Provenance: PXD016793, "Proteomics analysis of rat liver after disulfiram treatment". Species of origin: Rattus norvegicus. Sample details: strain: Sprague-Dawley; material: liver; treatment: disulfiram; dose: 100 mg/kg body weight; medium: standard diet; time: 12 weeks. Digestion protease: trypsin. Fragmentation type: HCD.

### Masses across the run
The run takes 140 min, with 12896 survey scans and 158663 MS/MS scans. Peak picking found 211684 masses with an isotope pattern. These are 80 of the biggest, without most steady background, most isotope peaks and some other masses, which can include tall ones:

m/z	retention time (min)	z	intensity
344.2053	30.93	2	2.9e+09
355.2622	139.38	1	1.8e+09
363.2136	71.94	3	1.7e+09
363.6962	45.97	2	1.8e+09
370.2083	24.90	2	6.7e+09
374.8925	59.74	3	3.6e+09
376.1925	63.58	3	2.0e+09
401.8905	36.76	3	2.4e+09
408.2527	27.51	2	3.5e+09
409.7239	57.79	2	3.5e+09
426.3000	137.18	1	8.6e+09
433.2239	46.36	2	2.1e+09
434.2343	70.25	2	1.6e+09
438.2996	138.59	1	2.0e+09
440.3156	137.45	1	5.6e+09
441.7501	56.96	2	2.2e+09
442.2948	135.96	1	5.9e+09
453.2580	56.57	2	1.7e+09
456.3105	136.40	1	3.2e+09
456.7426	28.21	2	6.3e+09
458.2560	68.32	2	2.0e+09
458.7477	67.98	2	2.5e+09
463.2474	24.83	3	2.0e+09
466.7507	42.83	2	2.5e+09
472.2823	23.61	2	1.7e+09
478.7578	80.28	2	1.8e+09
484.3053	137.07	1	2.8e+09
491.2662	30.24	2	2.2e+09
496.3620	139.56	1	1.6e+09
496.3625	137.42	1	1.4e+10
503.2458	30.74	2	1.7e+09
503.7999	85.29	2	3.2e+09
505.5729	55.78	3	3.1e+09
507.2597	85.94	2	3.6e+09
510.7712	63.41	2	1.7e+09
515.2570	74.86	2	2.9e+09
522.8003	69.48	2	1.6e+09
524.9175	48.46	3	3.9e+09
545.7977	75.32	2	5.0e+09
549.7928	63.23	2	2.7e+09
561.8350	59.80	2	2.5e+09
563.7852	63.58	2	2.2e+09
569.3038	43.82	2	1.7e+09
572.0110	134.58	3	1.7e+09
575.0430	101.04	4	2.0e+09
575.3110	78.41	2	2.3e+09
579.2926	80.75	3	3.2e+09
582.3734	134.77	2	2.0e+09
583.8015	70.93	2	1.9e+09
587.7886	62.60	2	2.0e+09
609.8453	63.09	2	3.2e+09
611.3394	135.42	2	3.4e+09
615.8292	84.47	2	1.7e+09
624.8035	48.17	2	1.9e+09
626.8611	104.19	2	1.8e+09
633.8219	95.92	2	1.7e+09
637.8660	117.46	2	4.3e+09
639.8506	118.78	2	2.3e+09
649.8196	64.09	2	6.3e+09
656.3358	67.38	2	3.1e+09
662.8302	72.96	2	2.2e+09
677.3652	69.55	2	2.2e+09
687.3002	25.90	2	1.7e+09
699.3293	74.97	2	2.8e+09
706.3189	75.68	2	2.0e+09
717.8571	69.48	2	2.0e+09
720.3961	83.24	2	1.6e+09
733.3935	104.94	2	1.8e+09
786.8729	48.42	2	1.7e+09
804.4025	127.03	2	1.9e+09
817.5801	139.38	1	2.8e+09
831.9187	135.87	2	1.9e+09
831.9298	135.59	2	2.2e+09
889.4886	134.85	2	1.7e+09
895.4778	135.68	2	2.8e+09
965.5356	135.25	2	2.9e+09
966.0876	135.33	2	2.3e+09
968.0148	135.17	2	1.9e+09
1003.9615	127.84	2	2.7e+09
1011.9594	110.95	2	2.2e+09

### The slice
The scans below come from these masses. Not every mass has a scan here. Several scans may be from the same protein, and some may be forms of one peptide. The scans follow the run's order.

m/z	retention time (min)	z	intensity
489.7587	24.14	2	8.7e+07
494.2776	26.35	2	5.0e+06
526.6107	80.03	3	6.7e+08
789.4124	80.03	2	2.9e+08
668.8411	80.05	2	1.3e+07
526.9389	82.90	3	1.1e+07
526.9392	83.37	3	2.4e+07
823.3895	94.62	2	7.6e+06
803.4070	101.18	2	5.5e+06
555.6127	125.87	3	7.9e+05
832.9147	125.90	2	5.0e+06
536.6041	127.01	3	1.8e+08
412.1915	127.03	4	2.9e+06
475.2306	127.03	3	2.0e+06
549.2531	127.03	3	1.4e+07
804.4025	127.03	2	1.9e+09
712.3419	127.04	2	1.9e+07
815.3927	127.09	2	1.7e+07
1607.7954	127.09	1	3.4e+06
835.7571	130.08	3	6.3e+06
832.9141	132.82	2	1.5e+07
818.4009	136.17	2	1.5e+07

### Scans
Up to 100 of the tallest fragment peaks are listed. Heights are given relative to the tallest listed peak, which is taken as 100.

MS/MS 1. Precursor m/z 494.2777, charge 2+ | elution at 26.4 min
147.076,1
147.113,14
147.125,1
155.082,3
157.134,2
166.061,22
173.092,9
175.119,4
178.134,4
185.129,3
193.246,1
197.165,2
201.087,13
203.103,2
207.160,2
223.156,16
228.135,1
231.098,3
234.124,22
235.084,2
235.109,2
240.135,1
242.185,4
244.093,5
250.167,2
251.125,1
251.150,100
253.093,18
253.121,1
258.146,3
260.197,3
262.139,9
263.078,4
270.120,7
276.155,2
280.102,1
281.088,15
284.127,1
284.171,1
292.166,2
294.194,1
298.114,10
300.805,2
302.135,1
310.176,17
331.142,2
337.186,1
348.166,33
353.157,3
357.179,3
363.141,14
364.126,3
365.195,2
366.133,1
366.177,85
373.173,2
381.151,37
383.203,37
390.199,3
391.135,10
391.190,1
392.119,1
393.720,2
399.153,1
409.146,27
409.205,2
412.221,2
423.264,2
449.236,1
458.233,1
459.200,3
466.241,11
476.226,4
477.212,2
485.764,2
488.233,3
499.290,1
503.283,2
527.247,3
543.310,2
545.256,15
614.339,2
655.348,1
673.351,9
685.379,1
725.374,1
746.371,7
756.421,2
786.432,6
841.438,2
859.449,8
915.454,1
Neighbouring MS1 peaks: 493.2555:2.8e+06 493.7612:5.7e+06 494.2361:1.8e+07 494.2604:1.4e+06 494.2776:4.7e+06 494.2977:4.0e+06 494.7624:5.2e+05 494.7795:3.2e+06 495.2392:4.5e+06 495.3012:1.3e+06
Plausible peptides:
1) KLNEINEK (0.75)
Protein: Carbamoyl-phosphate synthase [ammonia], mitochondrial (Cps1, P07756), if the peptide is right
Peak assignments: 147.113 is y1; 242.185 is b2; 258.146 is y2-18; 276.155 is y2; 373.173 is y3-17; 390.199 is y3; 412.221 is b7-18^2+; 485.764 is parent-17^2+; 503.283 is y4; 746.371 is y6; 841.438 is b7; 859.449 is y7

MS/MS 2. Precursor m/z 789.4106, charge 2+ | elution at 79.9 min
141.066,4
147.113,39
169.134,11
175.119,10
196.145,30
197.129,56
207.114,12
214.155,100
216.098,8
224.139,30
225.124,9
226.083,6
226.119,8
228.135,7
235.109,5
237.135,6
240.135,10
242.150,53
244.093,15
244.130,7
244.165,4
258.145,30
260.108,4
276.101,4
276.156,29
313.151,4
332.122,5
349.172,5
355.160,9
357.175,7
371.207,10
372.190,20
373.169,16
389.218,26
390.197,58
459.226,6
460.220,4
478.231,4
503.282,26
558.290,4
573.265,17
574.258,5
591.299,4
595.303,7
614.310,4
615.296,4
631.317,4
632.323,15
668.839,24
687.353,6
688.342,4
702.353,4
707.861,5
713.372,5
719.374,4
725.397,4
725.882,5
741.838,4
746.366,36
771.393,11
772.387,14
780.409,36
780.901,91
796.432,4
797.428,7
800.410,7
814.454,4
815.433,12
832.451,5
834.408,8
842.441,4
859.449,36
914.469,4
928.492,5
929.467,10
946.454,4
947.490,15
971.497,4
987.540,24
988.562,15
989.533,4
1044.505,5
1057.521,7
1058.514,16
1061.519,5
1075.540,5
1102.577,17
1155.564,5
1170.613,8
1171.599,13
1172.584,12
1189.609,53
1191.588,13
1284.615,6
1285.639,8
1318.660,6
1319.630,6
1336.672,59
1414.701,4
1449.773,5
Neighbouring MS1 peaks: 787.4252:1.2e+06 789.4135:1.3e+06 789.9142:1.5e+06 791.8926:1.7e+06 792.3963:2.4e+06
Plausible peptides:
1) QLFSDKLNEINEK (0.99)
Protein: Carbamoyl-phosphate synthase [ammonia], mitochondrial (Cps1, P07756)
Peak assignments: 147.113 is y1; 207.114 is int(FS-28); 214.155 is a2; 216.098 is int(NE-28); 224.139 is b2-18; 225.124 is b2-17; 226.083 is int(NE-18); 228.135 is int(LN); 235.109 is int(FS); 242.150 is b2; 244.093 is int(NE); 244.130 is int(DK); 258.145 is y2-18; 276.156 is y2; 357.175 is int(LNE); 371.207 is b3-18; 372.190 is b3-17; 373.169 is y3-17; 389.218 is b3; 390.197 is y3; 459.226 is b4-17; 478.231 is int(FSDK); 503.282 is y4; 573.265 is b5-18; 574.258 is b5-17; 595.303 is y10^2+; 614.310 is y5-18; 615.296 is y5-17; 632.323 is y5; 668.839 is y11^2+; 702.353 is b6-17; 719.374 is b6; 746.366 is y6; 780.409 is parent-18^2+; 780.901 is parent-17^2+; 814.454 is b7-18; 815.433 is b7-17; 832.451 is b7; 859.449 is y7; 928.492 is b8-18; 929.467 is b8-17; 987.540 is y8; 1057.521 is b9-18; 1058.514 is b9-17; 1075.540 is b9; 1102.577 is y9; 1170.613 is b10-18; 1171.599 is b10-17; 1172.584 is y10-17; 1189.609 is y10; 1285.639 is b11-17; 1318.660 is y11-18; 1319.630 is y11-17; 1336.672 is y11; 1414.701 is b12-17; 1449.773 is y12

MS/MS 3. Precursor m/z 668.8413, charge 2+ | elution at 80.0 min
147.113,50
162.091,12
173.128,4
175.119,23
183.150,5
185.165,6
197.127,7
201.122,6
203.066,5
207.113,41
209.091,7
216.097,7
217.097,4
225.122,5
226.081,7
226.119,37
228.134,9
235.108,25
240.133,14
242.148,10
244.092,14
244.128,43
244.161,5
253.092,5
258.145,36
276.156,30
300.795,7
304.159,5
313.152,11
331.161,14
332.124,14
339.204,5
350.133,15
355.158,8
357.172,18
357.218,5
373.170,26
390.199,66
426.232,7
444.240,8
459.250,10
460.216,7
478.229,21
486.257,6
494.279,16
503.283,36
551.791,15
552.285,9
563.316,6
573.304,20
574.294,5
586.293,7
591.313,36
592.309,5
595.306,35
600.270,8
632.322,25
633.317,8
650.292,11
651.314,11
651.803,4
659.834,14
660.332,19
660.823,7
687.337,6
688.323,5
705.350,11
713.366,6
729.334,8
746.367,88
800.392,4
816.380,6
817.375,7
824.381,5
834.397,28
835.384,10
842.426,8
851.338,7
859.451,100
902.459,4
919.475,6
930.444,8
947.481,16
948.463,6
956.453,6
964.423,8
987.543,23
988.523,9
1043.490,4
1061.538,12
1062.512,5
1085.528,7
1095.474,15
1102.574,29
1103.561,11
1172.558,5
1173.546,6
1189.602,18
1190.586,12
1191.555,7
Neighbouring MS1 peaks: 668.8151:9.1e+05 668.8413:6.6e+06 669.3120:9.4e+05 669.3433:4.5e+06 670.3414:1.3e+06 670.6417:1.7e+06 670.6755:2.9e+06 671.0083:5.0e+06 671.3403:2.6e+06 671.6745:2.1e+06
Compared with scan 2, the neutral mass is about 241.14 Da lighter. The two peak together, so the shorter may have broken off the longer in the ion source. Recurring here: that scan's y4, y5, y6, y7, y8, y9, y10 and y10^2+. Moved by the same mass: scan 2's b6 to 478.229 (b4 here), b7 to 591.313 (b5 here), b9 to 834.397 (b7 here).
Plausible peptides:
1) FSDKLNEINEK (0.99)
Protein: Carbamoyl-phosphate synthase [ammonia], mitochondrial (Cps1, P07756)
Peak assignments: 147.113 is y1; 203.066 is int(SD); 207.113 is a2; 216.097 is int(NE-28); 217.097 is b2-18; 226.081 is int(NE-18); 228.134 is int(LN); 235.108 is b2; 244.092 is int(NE); 244.128 is int(DK); 258.145 is y2-18; 276.156 is y2; 313.152 is int(SDK-18); 331.161 is int(SDK); 332.124 is b3-18; 350.133 is b3; 373.170 is y3-17; 390.199 is y3; 460.216 is b4-18; 478.229 is b4; 486.257 is y4-17; 494.279 is y8^2+; 503.283 is y4; 551.791 is y9^2+; 563.316 is a5; 573.304 is b5-18; 574.294 is b5-17; 591.313 is b5; 595.306 is y10^2+; 632.322 is y5; 659.834 is parent-18^2+; 660.332 is parent-17^2+; 688.323 is b6-17; 705.350 is b6; 729.334 is y6-17; 746.367 is y6; 816.380 is b7-18; 817.375 is b7-17; 834.397 is b7; 842.426 is y7-17; 859.451 is y7; 947.481 is b8; 987.543 is y8; 1102.574 is y9; 1172.558 is b10-18; 1173.546 is b10-17; 1189.602 is y10

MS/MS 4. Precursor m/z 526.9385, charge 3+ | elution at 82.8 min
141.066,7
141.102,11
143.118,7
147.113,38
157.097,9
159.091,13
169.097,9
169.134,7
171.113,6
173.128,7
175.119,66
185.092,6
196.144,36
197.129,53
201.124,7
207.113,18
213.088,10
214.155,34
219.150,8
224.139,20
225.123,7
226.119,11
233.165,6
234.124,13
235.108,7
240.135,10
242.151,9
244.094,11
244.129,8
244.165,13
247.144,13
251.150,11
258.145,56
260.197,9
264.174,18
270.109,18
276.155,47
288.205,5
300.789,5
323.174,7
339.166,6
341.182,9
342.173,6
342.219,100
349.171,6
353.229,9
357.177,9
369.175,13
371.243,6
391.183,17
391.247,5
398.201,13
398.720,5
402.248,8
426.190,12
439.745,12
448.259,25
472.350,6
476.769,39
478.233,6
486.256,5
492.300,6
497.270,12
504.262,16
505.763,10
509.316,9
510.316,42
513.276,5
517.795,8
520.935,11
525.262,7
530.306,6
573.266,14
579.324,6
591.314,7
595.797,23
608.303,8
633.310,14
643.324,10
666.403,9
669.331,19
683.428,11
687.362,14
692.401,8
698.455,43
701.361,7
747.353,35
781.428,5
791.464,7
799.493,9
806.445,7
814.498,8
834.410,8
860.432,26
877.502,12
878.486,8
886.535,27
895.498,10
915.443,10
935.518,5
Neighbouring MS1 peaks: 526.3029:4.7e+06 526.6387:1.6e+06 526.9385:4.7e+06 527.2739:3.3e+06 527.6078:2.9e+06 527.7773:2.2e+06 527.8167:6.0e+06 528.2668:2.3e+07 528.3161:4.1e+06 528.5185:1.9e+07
Relative to scan 2, the neutral mass is about 0.99 Da heavier. Shared peaks include that scan's b2, y1 and y2. Moved by the same mass: scan 2's y3 to 391.183, y4 to 504.262, y5 to 633.310, y6 to 747.353, y7 to 860.432.
Plausible peptides:
1) QLFSDKLNEIN(deam)EK (0.99)
Protein: Carbamoyl-phosphate synthase [ammonia], mitochondrial (Cps1, P07756)
Peak assignments: 147.113 is y1; 214.155 is a2; 224.139 is b2-18; 225.123 is b2-17; 242.151 is b2; 258.145 is y2-18; 276.155 is y2; 339.166 is int(LNE-18); 357.177 is int(LNE); 391.183 is y3; 486.256 is y4-18; 504.262 is y4; 520.935 is parent-18^3+; 573.266 is b5-18; 595.797 is y10^2+; 633.310 is y5; 643.324 is b11-18^2+; 669.331 is y11^2+; 701.361 is b6-18; 747.353 is y6; 860.432 is y7

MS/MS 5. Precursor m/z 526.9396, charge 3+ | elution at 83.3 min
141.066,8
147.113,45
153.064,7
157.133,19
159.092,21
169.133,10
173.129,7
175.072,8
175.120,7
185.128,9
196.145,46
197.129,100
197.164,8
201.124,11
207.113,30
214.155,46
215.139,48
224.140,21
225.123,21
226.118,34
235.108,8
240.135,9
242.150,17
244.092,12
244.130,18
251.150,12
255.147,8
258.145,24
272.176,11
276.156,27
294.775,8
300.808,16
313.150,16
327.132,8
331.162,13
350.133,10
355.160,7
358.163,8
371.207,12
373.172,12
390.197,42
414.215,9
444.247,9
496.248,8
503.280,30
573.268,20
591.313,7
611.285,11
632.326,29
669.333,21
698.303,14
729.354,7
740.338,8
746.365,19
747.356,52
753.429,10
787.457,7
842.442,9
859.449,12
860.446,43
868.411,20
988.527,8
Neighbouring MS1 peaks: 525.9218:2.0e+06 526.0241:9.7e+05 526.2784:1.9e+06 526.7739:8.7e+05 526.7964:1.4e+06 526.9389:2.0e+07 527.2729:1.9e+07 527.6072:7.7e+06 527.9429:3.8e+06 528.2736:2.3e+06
Same precursor as scan 4. A modification may sit on another residue here, which would move the fragments between the two sites. The peaks in common include that scan's b2, y1, y2, y6, y7 and y11^2+.
Plausible peptides:
1) QLFSDKLN(deam)EINEK (0.95)
Protein: Carbamoyl-phosphate synthase [ammonia], mitochondrial (Cps1, P07756)
Peak assignments: 147.113 is y1; 207.113 is int(FS-28); 214.155 is a2; 224.140 is b2-18; 225.123 is b2-17; 235.108 is int(FS); 242.150 is b2; 244.092 is int(NE); 244.130 is int(DK); 258.145 is y2-18; 276.156 is y2; 313.150 is int(SDK-18); 331.162 is int(SDK); 350.133 is int(FSD); 358.163 is int(LN(deam)E); 371.207 is b3-18; 373.172 is y3-17; 390.197 is y3; 444.247 is int(SDKL); 503.280 is y4; 573.268 is b5-18; 632.326 is y5; 669.333 is y11^2+; 729.354 is y6-18; 747.356 is y6; 842.442 is y7-18; 860.446 is y7; 988.527 is y8

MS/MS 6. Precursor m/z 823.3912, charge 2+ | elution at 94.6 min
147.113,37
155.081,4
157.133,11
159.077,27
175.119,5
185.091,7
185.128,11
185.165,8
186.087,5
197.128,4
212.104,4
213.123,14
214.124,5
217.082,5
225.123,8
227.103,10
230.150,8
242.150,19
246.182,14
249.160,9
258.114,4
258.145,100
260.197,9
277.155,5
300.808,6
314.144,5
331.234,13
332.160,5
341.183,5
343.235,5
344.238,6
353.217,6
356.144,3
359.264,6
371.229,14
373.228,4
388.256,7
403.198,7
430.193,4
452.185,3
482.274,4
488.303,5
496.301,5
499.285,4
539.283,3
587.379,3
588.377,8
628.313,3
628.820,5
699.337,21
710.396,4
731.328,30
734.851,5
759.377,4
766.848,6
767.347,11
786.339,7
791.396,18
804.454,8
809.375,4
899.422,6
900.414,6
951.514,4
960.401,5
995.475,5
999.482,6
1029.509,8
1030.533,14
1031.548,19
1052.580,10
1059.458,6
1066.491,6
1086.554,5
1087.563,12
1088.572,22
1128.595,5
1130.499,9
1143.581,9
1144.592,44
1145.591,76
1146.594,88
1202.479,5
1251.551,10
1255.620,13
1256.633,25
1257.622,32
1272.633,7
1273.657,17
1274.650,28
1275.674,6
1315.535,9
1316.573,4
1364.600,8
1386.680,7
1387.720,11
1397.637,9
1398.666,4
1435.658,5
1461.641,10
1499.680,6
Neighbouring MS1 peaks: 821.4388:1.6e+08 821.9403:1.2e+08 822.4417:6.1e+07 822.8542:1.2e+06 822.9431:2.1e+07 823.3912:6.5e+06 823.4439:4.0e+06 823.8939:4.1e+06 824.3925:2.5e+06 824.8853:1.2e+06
Plausible peptides:
1) IAPSFAVESM(ox)EDALK + a sodium ion in place of a proton (+21.982 Da) (site open) (0.40)
Protein: Carbamoyl-phosphate synthase [ammonia], mitochondrial (Cps1, P07756), if the peptide is right
Peak assignments: 147.113 is y1; 157.133 is a2; 185.128 is b2; 260.197 is y2; 331.234 is y3; 731.328 is y13^2+; 734.851 is y14-64^2+; 766.848 is y14^2+; 767.347 is y14^2+ 13C; 791.396 is parent-64^2+; 809.375 is y7; 960.401 is y8; 1059.458 is y9; 1130.499 is y10; 1251.551 is b12-64; 1315.535 is b12; 1364.600 is y12; 1461.641 is y13; 1499.680 is b14

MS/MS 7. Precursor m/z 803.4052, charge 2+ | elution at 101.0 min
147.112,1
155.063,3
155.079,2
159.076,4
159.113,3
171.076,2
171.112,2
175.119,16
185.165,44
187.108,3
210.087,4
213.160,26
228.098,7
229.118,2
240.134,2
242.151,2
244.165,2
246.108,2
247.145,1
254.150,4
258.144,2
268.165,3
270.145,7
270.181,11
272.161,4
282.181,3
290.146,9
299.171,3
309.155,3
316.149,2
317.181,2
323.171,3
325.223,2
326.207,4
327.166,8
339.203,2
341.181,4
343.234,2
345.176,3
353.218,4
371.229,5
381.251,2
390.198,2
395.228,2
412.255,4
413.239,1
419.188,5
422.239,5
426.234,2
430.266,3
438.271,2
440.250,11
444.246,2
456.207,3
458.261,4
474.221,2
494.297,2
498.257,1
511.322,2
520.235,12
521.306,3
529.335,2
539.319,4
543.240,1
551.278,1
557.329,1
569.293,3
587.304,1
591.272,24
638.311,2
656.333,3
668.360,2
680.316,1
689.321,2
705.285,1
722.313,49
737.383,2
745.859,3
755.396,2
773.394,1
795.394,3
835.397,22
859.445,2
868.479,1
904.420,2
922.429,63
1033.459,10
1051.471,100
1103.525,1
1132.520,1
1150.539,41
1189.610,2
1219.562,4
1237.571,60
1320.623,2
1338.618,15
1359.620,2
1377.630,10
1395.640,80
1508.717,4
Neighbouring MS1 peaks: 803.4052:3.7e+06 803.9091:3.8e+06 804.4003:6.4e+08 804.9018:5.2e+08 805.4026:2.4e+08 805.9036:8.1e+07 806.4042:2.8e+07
Plausible peptides: none found

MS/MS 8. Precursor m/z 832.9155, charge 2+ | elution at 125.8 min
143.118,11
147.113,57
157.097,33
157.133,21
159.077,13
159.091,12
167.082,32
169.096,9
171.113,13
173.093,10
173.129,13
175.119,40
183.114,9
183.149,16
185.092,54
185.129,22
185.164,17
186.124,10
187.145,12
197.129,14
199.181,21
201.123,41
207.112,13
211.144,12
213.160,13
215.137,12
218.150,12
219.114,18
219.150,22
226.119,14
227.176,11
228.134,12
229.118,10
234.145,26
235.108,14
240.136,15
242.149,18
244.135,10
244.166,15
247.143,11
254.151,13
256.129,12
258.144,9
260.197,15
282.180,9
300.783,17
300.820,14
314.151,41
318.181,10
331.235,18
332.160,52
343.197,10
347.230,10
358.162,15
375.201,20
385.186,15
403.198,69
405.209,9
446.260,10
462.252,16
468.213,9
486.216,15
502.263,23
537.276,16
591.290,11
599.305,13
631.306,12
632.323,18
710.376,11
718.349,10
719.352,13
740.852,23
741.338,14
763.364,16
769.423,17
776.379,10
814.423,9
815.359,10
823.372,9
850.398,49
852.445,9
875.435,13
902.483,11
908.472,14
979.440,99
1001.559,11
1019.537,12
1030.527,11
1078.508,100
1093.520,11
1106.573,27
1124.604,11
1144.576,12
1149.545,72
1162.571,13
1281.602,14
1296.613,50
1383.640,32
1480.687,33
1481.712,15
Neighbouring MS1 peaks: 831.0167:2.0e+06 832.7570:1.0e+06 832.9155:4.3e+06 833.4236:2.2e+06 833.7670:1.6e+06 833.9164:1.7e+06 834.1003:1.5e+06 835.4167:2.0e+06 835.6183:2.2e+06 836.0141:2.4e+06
Plausible peptides:
1) IAPSFAVESME(cam)DALK (0.85)
Protein: Carbamoyl-phosphate synthase [ammonia], mitochondrial (Cps1, P07756)
Peak assignments: 147.113 is y1; 157.133 is a2; 185.129 is b2; 256.129 is int(APS); 260.197 is y2; 282.180 is b3; 314.151 is int(PSF-18); 318.181 is int(FAV); 331.235 is y3; 332.160 is int(PSF); 403.198 is int(APSF); 446.260 is y4; 486.216 is int(E(cam)DAL); 502.263 is int(PSFAV); 631.306 is int(PSFAVE); 632.323 is y5; 740.852 is y13^2+; 763.364 is y6; 776.379 is y14^2+; 850.398 is y7; 979.440 is y8; 1078.508 is y9; 1149.545 is y10; 1296.613 is y11; 1383.640 is y12; 1480.687 is y13

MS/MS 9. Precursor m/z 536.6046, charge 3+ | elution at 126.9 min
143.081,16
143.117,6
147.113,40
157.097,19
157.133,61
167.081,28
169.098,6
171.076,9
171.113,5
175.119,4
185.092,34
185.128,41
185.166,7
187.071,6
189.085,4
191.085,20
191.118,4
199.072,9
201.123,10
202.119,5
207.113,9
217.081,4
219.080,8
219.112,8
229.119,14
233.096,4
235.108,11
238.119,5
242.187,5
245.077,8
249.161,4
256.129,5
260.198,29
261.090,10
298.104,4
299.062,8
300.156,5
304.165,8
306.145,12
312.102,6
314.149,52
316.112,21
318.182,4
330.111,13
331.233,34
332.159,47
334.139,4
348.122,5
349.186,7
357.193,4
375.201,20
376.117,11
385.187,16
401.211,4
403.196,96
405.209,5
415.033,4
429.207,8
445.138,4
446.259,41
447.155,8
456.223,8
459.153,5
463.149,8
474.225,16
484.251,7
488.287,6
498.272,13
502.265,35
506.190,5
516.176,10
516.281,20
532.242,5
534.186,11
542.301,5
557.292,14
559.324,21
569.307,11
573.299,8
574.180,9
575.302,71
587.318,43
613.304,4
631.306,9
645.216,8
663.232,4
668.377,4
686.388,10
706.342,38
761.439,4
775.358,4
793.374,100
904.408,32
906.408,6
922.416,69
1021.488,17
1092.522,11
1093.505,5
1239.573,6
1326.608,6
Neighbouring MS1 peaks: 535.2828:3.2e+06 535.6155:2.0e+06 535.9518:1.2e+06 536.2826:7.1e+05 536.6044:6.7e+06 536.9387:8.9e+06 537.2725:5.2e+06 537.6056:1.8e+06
Relative to scan 8, this peptide measures about 57.02 Da lighter. The peaks in common include that scan's b2, y1, y2, y3 and y4. Moved by the same mass: scan 8's y5 to 575.302, y6 to 706.342, y7 to 793.374, y8 to 922.416, y9 to 1021.488.
Plausible peptides:
1) IAPSFAVESMEDALK (0.99)
Protein: Carbamoyl-phosphate synthase [ammonia], mitochondrial (Cps1, P07756)
Peak assignments: 143.117 is int(AV-28); 147.113 is y1; 157.097 is int(PS-28); 157.133 is a2; 167.081 is int(PS-18); 169.098 is int(AP); 171.113 is int(AV); 185.092 is int(PS); 185.128 is b2; 187.071 is int(DA); 189.085 is int(ES-28); 191.085 is int(SM-28); 191.118 is int(FA-28); 199.072 is int(ES-18); 201.123 is int(VE-28); 207.113 is int(SF-28); 217.081 is int(ES); 219.080 is int(SM); 219.112 is int(FA); 229.119 is int(VE); 233.096 is int(ME-28); 235.108 is int(SF); 238.119 is int(APS-18); 242.187 is y2-18; 245.077 is int(ED); 256.129 is int(APS); 260.198 is y2; 261.090 is int(ME); 298.104 is int(EDA-18); 300.156 is int(AVE); 306.145 is int(SFA); 314.149 is int(PSF-18); 316.112 is int(EDA); 318.182 is int(FAV); 330.111 is int(ESM-18); 331.233 is y3; 332.159 is int(PSF); 348.122 is int(ESM); 376.117 is int(MED); 403.196 is int(APSF); 446.259 is y4; 447.155 is int(MEDA); 463.149 is int(SMED); 488.287 is a5; 498.272 is b5-18; 502.265 is int(PSFAV); 516.281 is b5; 557.292 is y5-18; 559.324 is a6; 569.307 is b6-18; 575.302 is y5; 587.318 is b6; 631.306 is int(PSFAVE); 668.377 is b7-18; 686.388 is b7; 706.342 is y6; 775.358 is y7-18; 793.374 is y7; 904.408 is y8-18; 922.416 is y8; 1021.488 is y9; 1092.522 is y10

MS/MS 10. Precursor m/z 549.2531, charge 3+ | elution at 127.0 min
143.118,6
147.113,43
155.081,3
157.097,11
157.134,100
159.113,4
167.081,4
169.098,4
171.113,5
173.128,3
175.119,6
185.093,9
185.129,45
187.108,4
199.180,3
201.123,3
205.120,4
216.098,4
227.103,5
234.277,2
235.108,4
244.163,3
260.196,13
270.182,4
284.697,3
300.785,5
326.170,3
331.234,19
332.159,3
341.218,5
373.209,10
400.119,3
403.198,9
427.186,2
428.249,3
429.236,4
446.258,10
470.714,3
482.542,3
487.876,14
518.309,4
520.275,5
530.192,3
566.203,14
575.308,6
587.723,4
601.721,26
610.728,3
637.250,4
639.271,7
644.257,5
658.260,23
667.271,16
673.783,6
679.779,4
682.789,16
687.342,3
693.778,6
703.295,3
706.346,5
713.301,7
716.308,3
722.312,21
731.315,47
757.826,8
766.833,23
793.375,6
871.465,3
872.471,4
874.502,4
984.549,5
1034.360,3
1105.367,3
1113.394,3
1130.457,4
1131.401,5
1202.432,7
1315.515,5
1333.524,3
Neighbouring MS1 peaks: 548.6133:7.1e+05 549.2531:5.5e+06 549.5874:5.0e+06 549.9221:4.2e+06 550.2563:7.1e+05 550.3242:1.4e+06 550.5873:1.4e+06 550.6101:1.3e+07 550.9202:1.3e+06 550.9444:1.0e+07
Against scan 8, the neutral mass is about 19.08 Da lighter. The peaks in common include that scan's b2, y1, y2, y3 and y4. Moved by the same mass, divided by the ion's charge: scan 8's y10 to 1130.457, y13^2+ to 731.315, y14^2+ to 766.833.
Plausible peptides:
1) IAPSFAVESMEDALK plus a calcium ion in place of two protons (+37.947 Da), site not determined (0.90)
Protein: Carbamoyl-phosphate synthase [ammonia], mitochondrial (Cps1, P07756)
Peak assignments: 143.118 is int(AV-28); 147.113 is y1; 157.097 is int(PS-28); 157.134 is a2; 167.081 is int(PS-18); 169.098 is int(AP); 171.113 is int(AV); 185.093 is int(PS); 185.129 is b2; 235.108 is int(SF); 260.196 is y2; 331.234 is y3; 332.159 is int(PSF); 403.198 is int(APSF); 428.249 is y4-18; 429.236 is y4-17; 446.258 is y4; 487.876 is y13^3+; 575.308 is y5; 639.271 is y11^2+; 673.783 is y12-18^2+; 682.789 is y12^2+; 706.346 is y6; 722.312 is y13-18^2+; 731.315 is y13^2+; 757.826 is y14-18^2+; 766.833 is y14^2+; 793.375 is y7; 1130.457 is y10; 1315.515 is b12

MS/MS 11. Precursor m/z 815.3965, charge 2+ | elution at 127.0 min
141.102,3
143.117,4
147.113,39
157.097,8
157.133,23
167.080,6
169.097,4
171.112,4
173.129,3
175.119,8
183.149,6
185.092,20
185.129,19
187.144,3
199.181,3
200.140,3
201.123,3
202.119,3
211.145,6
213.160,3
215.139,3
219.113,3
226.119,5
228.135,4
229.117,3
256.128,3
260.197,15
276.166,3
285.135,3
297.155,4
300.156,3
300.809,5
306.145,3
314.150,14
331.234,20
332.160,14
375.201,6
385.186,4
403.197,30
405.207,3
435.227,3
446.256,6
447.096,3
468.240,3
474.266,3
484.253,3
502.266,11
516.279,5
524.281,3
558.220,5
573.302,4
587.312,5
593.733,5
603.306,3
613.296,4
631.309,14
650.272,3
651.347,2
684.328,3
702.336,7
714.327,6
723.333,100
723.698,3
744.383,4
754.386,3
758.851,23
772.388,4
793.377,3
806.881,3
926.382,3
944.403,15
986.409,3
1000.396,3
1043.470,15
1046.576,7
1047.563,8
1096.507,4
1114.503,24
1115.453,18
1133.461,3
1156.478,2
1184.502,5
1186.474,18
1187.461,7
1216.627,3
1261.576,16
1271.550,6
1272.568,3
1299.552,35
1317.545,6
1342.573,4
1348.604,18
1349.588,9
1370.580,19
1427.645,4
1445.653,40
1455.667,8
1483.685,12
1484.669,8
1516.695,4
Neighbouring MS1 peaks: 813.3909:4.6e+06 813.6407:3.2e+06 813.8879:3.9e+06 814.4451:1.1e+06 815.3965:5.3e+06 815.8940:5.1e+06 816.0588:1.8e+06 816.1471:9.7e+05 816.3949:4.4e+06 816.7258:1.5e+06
Compared with scan 9, this peptide measures about 21.99 Da heavier. The peaks in common include that scan's b2, b5, b6, y1, y2, y3, y4 and y7. Shifted by that mass: that scan's y8 to 944.403, y9 to 1043.470, y10 to 1114.503.
Plausible peptides:
1) IAPSFAVESMEDALK, carrying a sodium ion in place of a proton (+21.982 Da) at an undetermined site (0.90)
Protein: Carbamoyl-phosphate synthase [ammonia], mitochondrial (Cps1, P07756)
Peak assignments: 141.102 is int(AP-28); 143.117 is int(AV-28); 147.113 is y1; 157.097 is int(PS-28); 157.133 is a2; 167.080 is int(PS-18); 169.097 is int(AP); 171.112 is int(AV); 185.092 is int(PS); 185.129 is b2; 219.113 is int(FA); 256.128 is int(APS); 260.197 is y2; 300.156 is int(DAL); 306.145 is int(SFA); 314.150 is int(PSF-18); 331.234 is y3; 332.160 is int(PSF); 403.197 is int(APSF); 446.256 is y4; 502.266 is int(PSFAV); 516.279 is b5; 587.312 is b6; 714.327 is y13-18^2+; 723.333 is y13^2+; 758.851 is y14^2+; 793.377 is y7; 806.881 is parent-17^2+; 926.382 is y8-18; 944.403 is y8; 1043.470 is y9; 1096.507 is y10-18; 1114.503 is y10; 1261.576 is y11; 1271.550 is a12; 1299.552 is b12; 1348.604 is y12; 1370.580 is b13; 1427.645 is y13-18; 1445.653 is y13; 1483.685 is b14; 1516.695 is y14

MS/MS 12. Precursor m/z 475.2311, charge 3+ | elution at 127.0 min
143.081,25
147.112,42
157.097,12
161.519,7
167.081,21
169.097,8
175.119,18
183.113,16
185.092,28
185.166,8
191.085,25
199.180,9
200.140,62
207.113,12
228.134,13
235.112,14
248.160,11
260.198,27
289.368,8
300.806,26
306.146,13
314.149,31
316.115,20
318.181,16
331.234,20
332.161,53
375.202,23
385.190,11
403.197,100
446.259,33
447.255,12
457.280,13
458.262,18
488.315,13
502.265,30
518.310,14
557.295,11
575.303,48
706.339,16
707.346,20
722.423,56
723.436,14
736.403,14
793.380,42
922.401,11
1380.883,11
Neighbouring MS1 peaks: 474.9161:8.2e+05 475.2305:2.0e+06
Compared with scan 9, the neutral mass is about 184.12 Da lighter. The two peak together, so the shorter may have broken off the longer in the ion source. Shared peaks include that scan's y1, y2, y3, y4, y5, y6, y7 and y8. Shifted by that mass: that scan's b5 to 332.161 (b3 here), b6 to 403.197 (b4 here), b7 to 502.265 (b5 here).
Plausible peptides:
1) PSFAVESMEDALK (0.99)
Protein: Carbamoyl-phosphate synthase [ammonia], mitochondrial (Cps1, P07756)
Peak assignments: 147.112 is y1; 157.097 is a2; 167.081 is b2-18; 185.092 is b2; 260.198 is y2; 306.146 is int(SFA); 314.149 is b3-18; 316.115 is int(EDA); 318.181 is int(FAV); 331.234 is y3; 332.161 is b3; 375.202 is a4; 385.190 is b4-18; 403.197 is b4; 446.259 is y4; 502.265 is b5; 557.295 is y5-18; 575.303 is y5; 706.339 is y6; 793.380 is y7; 922.401 is y8

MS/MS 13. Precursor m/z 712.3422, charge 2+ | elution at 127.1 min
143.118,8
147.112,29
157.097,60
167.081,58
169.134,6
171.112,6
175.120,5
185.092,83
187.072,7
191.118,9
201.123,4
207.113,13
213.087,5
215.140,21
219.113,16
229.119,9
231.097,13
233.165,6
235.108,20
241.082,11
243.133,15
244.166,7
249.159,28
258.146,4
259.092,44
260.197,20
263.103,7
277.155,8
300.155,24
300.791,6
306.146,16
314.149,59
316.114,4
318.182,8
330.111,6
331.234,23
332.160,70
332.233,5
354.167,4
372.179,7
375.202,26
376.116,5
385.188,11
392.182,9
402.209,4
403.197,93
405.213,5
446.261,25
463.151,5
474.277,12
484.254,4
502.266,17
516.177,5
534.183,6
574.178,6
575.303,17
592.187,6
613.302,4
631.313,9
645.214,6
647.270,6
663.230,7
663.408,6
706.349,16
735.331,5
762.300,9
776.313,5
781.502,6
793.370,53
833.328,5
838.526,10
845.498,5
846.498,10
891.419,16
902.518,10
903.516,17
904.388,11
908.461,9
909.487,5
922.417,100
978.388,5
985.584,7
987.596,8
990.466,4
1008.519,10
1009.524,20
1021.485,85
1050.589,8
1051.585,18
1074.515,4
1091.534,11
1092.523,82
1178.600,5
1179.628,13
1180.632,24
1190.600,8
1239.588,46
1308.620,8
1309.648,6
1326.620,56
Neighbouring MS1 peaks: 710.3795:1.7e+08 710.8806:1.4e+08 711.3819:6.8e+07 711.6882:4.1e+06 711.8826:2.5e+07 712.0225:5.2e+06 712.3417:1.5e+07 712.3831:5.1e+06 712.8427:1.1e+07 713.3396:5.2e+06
The same neutral mass as scan 12, at another charge and at about the same time. Shared peaks include scan 12's y1, y2, y3, y4, y5, y6, y7 and y8.
Plausible peptides:
1) PSFAVESMEDALK (0.99)
Protein: Carbamoyl-phosphate synthase [ammonia], mitochondrial (Cps1, P07756)
Peak assignments: 143.118 is int(AV-28); 147.112 is y1; 157.097 is a2; 167.081 is b2-18; 171.112 is int(AV); 185.092 is b2; 187.072 is int(DA); 191.118 is int(FA-28); 201.123 is int(VE-28); 207.113 is int(SF-28); 219.113 is int(FA); 229.119 is int(VE); 235.108 is int(SF); 260.197 is y2; 300.155 is int(AVE); 306.146 is int(SFA); 314.149 is b3-18; 316.114 is int(EDA); 318.182 is int(FAV); 331.234 is y3; 332.160 is b3; 375.202 is a4; 376.116 is int(MED); 385.188 is b4-18; 403.197 is b4; 405.213 is int(SFAV); 446.261 is y4; 463.151 is int(SMED); 484.254 is b5-18; 502.266 is b5; 575.303 is y5; 613.302 is b6-18; 631.313 is b6; 706.349 is y6; 793.370 is y7; 922.417 is y8; 1021.485 is y9; 1074.515 is y10-18; 1092.523 is y10; 1239.588 is y11; 1308.620 is y12-18; 1326.620 is y12

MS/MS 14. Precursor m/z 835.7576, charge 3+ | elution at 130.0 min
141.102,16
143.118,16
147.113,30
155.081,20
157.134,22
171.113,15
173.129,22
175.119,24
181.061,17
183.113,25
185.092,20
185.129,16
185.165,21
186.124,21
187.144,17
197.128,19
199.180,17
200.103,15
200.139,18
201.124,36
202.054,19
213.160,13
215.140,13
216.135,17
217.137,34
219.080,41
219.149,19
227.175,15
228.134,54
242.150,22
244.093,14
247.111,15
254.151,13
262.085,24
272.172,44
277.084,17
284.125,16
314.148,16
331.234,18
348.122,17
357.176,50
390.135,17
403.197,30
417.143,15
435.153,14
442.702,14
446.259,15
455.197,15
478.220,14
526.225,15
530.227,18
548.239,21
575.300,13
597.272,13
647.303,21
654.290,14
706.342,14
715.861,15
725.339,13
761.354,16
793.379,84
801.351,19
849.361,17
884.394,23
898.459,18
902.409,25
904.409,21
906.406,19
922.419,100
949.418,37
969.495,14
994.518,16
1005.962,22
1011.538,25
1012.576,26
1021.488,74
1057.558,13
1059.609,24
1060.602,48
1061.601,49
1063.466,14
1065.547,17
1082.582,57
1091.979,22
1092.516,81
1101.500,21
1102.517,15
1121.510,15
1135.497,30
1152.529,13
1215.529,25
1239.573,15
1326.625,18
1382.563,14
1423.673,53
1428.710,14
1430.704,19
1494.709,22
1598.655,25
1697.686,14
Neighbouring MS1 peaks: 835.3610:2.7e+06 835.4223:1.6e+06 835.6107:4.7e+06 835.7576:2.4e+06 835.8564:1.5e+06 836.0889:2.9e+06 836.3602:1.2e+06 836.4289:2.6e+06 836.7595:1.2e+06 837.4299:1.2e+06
Against scan 8, this peptide measures about 840.43 Da heavier. Shared peaks include that scan's y1, y3 and y4.
Plausible peptides:
1) LNEINEK(cam)IAPSFAVESMEDALK (0.65)
2) LNEINE(cam)KIAPSFAVESMEDALK (0.10)
Localization is not certain.
Protein: Carbamoyl-phosphate synthase [ammonia], mitochondrial (Cps1, P07756), if the peptide is right
Peak assignments (top candidate): 147.113 is y1; 200.139 is a2; 228.134 is b2; 331.234 is y3; 348.122 is int(ESM); 357.176 is b3; 403.197 is int(APSF); 446.259 is y4; 575.300 is y5; 706.342 is y6; 793.379 is y7; 898.459 is b7; 904.409 is y8-18; 922.419 is y8; 994.518 is b8-17; 1011.538 is b8; 1021.488 is y9; 1065.547 is b9-17; 1082.582 is b9; 1092.516 is y10; 1239.573 is y11; 1326.625 is y12; 1423.673 is y13; 1494.709 is y14

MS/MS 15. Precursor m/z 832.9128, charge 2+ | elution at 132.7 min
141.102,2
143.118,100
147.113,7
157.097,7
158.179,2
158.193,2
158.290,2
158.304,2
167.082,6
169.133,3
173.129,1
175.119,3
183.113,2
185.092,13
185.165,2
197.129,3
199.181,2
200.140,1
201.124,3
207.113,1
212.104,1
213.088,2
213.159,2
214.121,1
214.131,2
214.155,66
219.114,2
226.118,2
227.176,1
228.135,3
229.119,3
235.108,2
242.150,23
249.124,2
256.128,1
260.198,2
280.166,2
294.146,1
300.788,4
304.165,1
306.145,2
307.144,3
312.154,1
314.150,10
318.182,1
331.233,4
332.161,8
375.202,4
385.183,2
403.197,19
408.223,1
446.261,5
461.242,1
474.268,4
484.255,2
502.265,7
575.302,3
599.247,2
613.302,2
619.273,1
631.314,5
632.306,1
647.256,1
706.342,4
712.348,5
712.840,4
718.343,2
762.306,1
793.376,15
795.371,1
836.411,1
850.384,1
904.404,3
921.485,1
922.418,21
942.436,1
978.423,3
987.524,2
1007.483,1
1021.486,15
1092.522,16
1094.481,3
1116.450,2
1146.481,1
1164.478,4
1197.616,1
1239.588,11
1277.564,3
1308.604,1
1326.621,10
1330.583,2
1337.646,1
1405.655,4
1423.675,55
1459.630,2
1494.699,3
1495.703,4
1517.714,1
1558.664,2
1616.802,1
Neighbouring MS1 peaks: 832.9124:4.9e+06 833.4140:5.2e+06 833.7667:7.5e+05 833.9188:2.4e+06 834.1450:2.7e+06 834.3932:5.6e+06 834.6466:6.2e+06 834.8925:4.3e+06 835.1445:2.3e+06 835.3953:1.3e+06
Same precursor as scan 8, but 7 min later. A modification may sit on another residue here, which would move the fragments between the two sites. Shared peaks include scan 8's y1, y2, y3 and y4.
Plausible peptides:
1) (cam)-IAPSFAVESMEDALK (0.85)
Protein: Carbamoyl-phosphate synthase [ammonia], mitochondrial (Cps1, P07756)
Peak assignments: 143.118 is a1; 147.113 is y1; 157.097 is int(PS-28); 167.082 is int(PS-18); 185.092 is int(PS); 201.124 is int(VE-28); 207.113 is int(SF-28); 214.155 is a2; 219.114 is int(FA); 229.119 is int(VE); 235.108 is int(SF); 242.150 is b2; 256.128 is int(APS); 260.198 is y2; 306.145 is int(SFA); 314.150 is int(PSF-18); 318.182 is int(FAV); 331.233 is y3; 332.161 is int(PSF); 403.197 is int(APSF); 408.223 is b4-18; 446.261 is y4; 502.265 is int(PSFAV); 575.302 is y5; 706.342 is y6; 712.348 is y13^2+; 793.376 is y7; 904.404 is y8-18; 922.418 is y8; 1021.486 is y9; 1092.522 is y10; 1239.588 is y11; 1308.604 is y12-18; 1326.621 is y12; 1423.675 is y13; 1494.699 is y14; 1495.703 is y14 13C

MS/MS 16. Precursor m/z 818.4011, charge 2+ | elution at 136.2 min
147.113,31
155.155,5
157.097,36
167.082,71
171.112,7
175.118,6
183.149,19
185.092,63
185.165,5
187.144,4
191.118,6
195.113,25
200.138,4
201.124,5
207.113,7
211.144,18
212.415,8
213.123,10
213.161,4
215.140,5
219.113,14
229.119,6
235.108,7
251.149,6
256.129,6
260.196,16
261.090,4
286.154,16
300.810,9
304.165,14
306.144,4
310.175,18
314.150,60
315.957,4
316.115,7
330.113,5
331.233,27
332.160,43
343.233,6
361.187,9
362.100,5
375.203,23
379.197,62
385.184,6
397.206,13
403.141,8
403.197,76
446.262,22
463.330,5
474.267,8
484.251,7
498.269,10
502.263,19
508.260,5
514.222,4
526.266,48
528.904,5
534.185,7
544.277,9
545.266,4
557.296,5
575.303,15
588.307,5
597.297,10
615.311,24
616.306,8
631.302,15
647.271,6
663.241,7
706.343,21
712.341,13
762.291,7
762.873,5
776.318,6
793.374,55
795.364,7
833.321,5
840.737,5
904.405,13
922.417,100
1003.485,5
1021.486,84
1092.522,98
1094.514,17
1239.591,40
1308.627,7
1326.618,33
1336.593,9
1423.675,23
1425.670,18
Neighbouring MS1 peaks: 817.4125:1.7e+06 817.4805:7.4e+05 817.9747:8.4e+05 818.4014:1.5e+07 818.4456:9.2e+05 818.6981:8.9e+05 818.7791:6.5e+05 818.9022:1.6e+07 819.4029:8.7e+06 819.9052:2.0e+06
Against scan 9, the neutral mass is about 28.00 Da heavier. The peaks in common include scan 9's y3, y4, y5, y6, y7, y8, y9 and y10. Moved by the same mass: that scan's b2 to 213.123, b5 to 544.277, b6 to 615.311.
Plausible peptides:
1) (fo)-IAPSFAVESMEDALK (0.90)
Protein: Carbamoyl-phosphate synthase [ammonia], mitochondrial (Cps1, P07756)
Peak assignments: 147.113 is y1; 157.097 is int(PS-28); 167.082 is int(PS-18); 171.112 is int(AV); 185.092 is int(PS); 191.118 is int(FA-28); 195.113 is b2-18; 201.124 is int(VE-28); 207.113 is int(SF-28); 213.123 is b2; 219.113 is int(FA); 229.119 is int(VE); 235.108 is int(SF); 256.129 is int(APS); 260.196 is y2; 261.090 is int(ME); 306.144 is int(SFA); 310.175 is b3; 314.150 is int(PSF-18); 316.115 is int(EDA); 331.233 is y3; 332.160 is int(PSF); 379.197 is b4-18; 397.206 is b4; 403.197 is int(APSF); 446.262 is y4; 502.263 is int(PSFAV); 526.266 is b5-18; 544.277 is b5; 557.296 is y5-18; 575.303 is y5; 597.297 is b6-18; 615.311 is b6; 706.343 is y6; 712.341 is y13^2+; 793.374 is y7; 904.405 is y8-18; 922.417 is y8; 1021.486 is y9; 1092.522 is y10; 1239.591 is y11; 1326.618 is y12; 1423.675 is y13

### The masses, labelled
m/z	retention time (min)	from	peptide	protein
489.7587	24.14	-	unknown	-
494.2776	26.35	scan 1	KLNEINEK (uncertain)	Cps1, if the peptide is right
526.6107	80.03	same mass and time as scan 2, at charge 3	QLFSDKLNEINEK	Cps1
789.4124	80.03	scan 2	QLFSDKLNEINEK	Cps1
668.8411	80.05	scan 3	FSDKLNEINEK	Cps1
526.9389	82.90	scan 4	QLFSDKLNEIN(deam)EK	Cps1
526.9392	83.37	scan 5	QLFSDKLN(deam)EINEK	Cps1
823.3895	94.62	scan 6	IAPSFAVESM(ox)EDALK, carrying a sodium ion in place of a proton (+21.982 Da) at an undetermined site (only a guess)	Cps1, if the peptide is right
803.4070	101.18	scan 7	unknown	-
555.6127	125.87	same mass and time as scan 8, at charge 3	IAPSFAVESME(cam)DALK	Cps1
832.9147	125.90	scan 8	IAPSFAVESME(cam)DALK	Cps1
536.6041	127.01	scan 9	IAPSFAVESMEDALK	Cps1
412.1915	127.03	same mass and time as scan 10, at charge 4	IAPSFAVESMEDALK with a calcium ion in place of two protons (+37.947 Da) (unlocalised)	Cps1
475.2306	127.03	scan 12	PSFAVESMEDALK	Cps1
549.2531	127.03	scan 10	IAPSFAVESMEDALK with a calcium ion in place of two protons (+37.947 Da) (unlocalised)	Cps1
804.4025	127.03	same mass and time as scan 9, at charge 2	IAPSFAVESMEDALK	Cps1
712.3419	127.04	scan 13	PSFAVESMEDALK	Cps1
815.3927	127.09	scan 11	IAPSFAVESMEDALK and a sodium ion in place of a proton (+21.982 Da), position not fixed by the fragments	Cps1
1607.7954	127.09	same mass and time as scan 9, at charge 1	IAPSFAVESMEDALK	Cps1
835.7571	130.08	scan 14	LNEINEK(cam)IAPSFAVESMEDALK (uncertain)	Cps1, if the peptide is right
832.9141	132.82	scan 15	(cam)-IAPSFAVESMEDALK	Cps1
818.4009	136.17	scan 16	(fo)-IAPSFAVESMEDALK	Cps1

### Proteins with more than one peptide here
- Scans 2, 3, 4, 5, 8, 9, 10, 11, 12, 13, 15 and 16: 4 peptides of Carbamoyl-phosphate synthase [ammonia], mitochondrial (Cps1, P07756). These scans cover residues 548-575 of its 1500 residues. Scans 1, 6 and 14 may belong here too.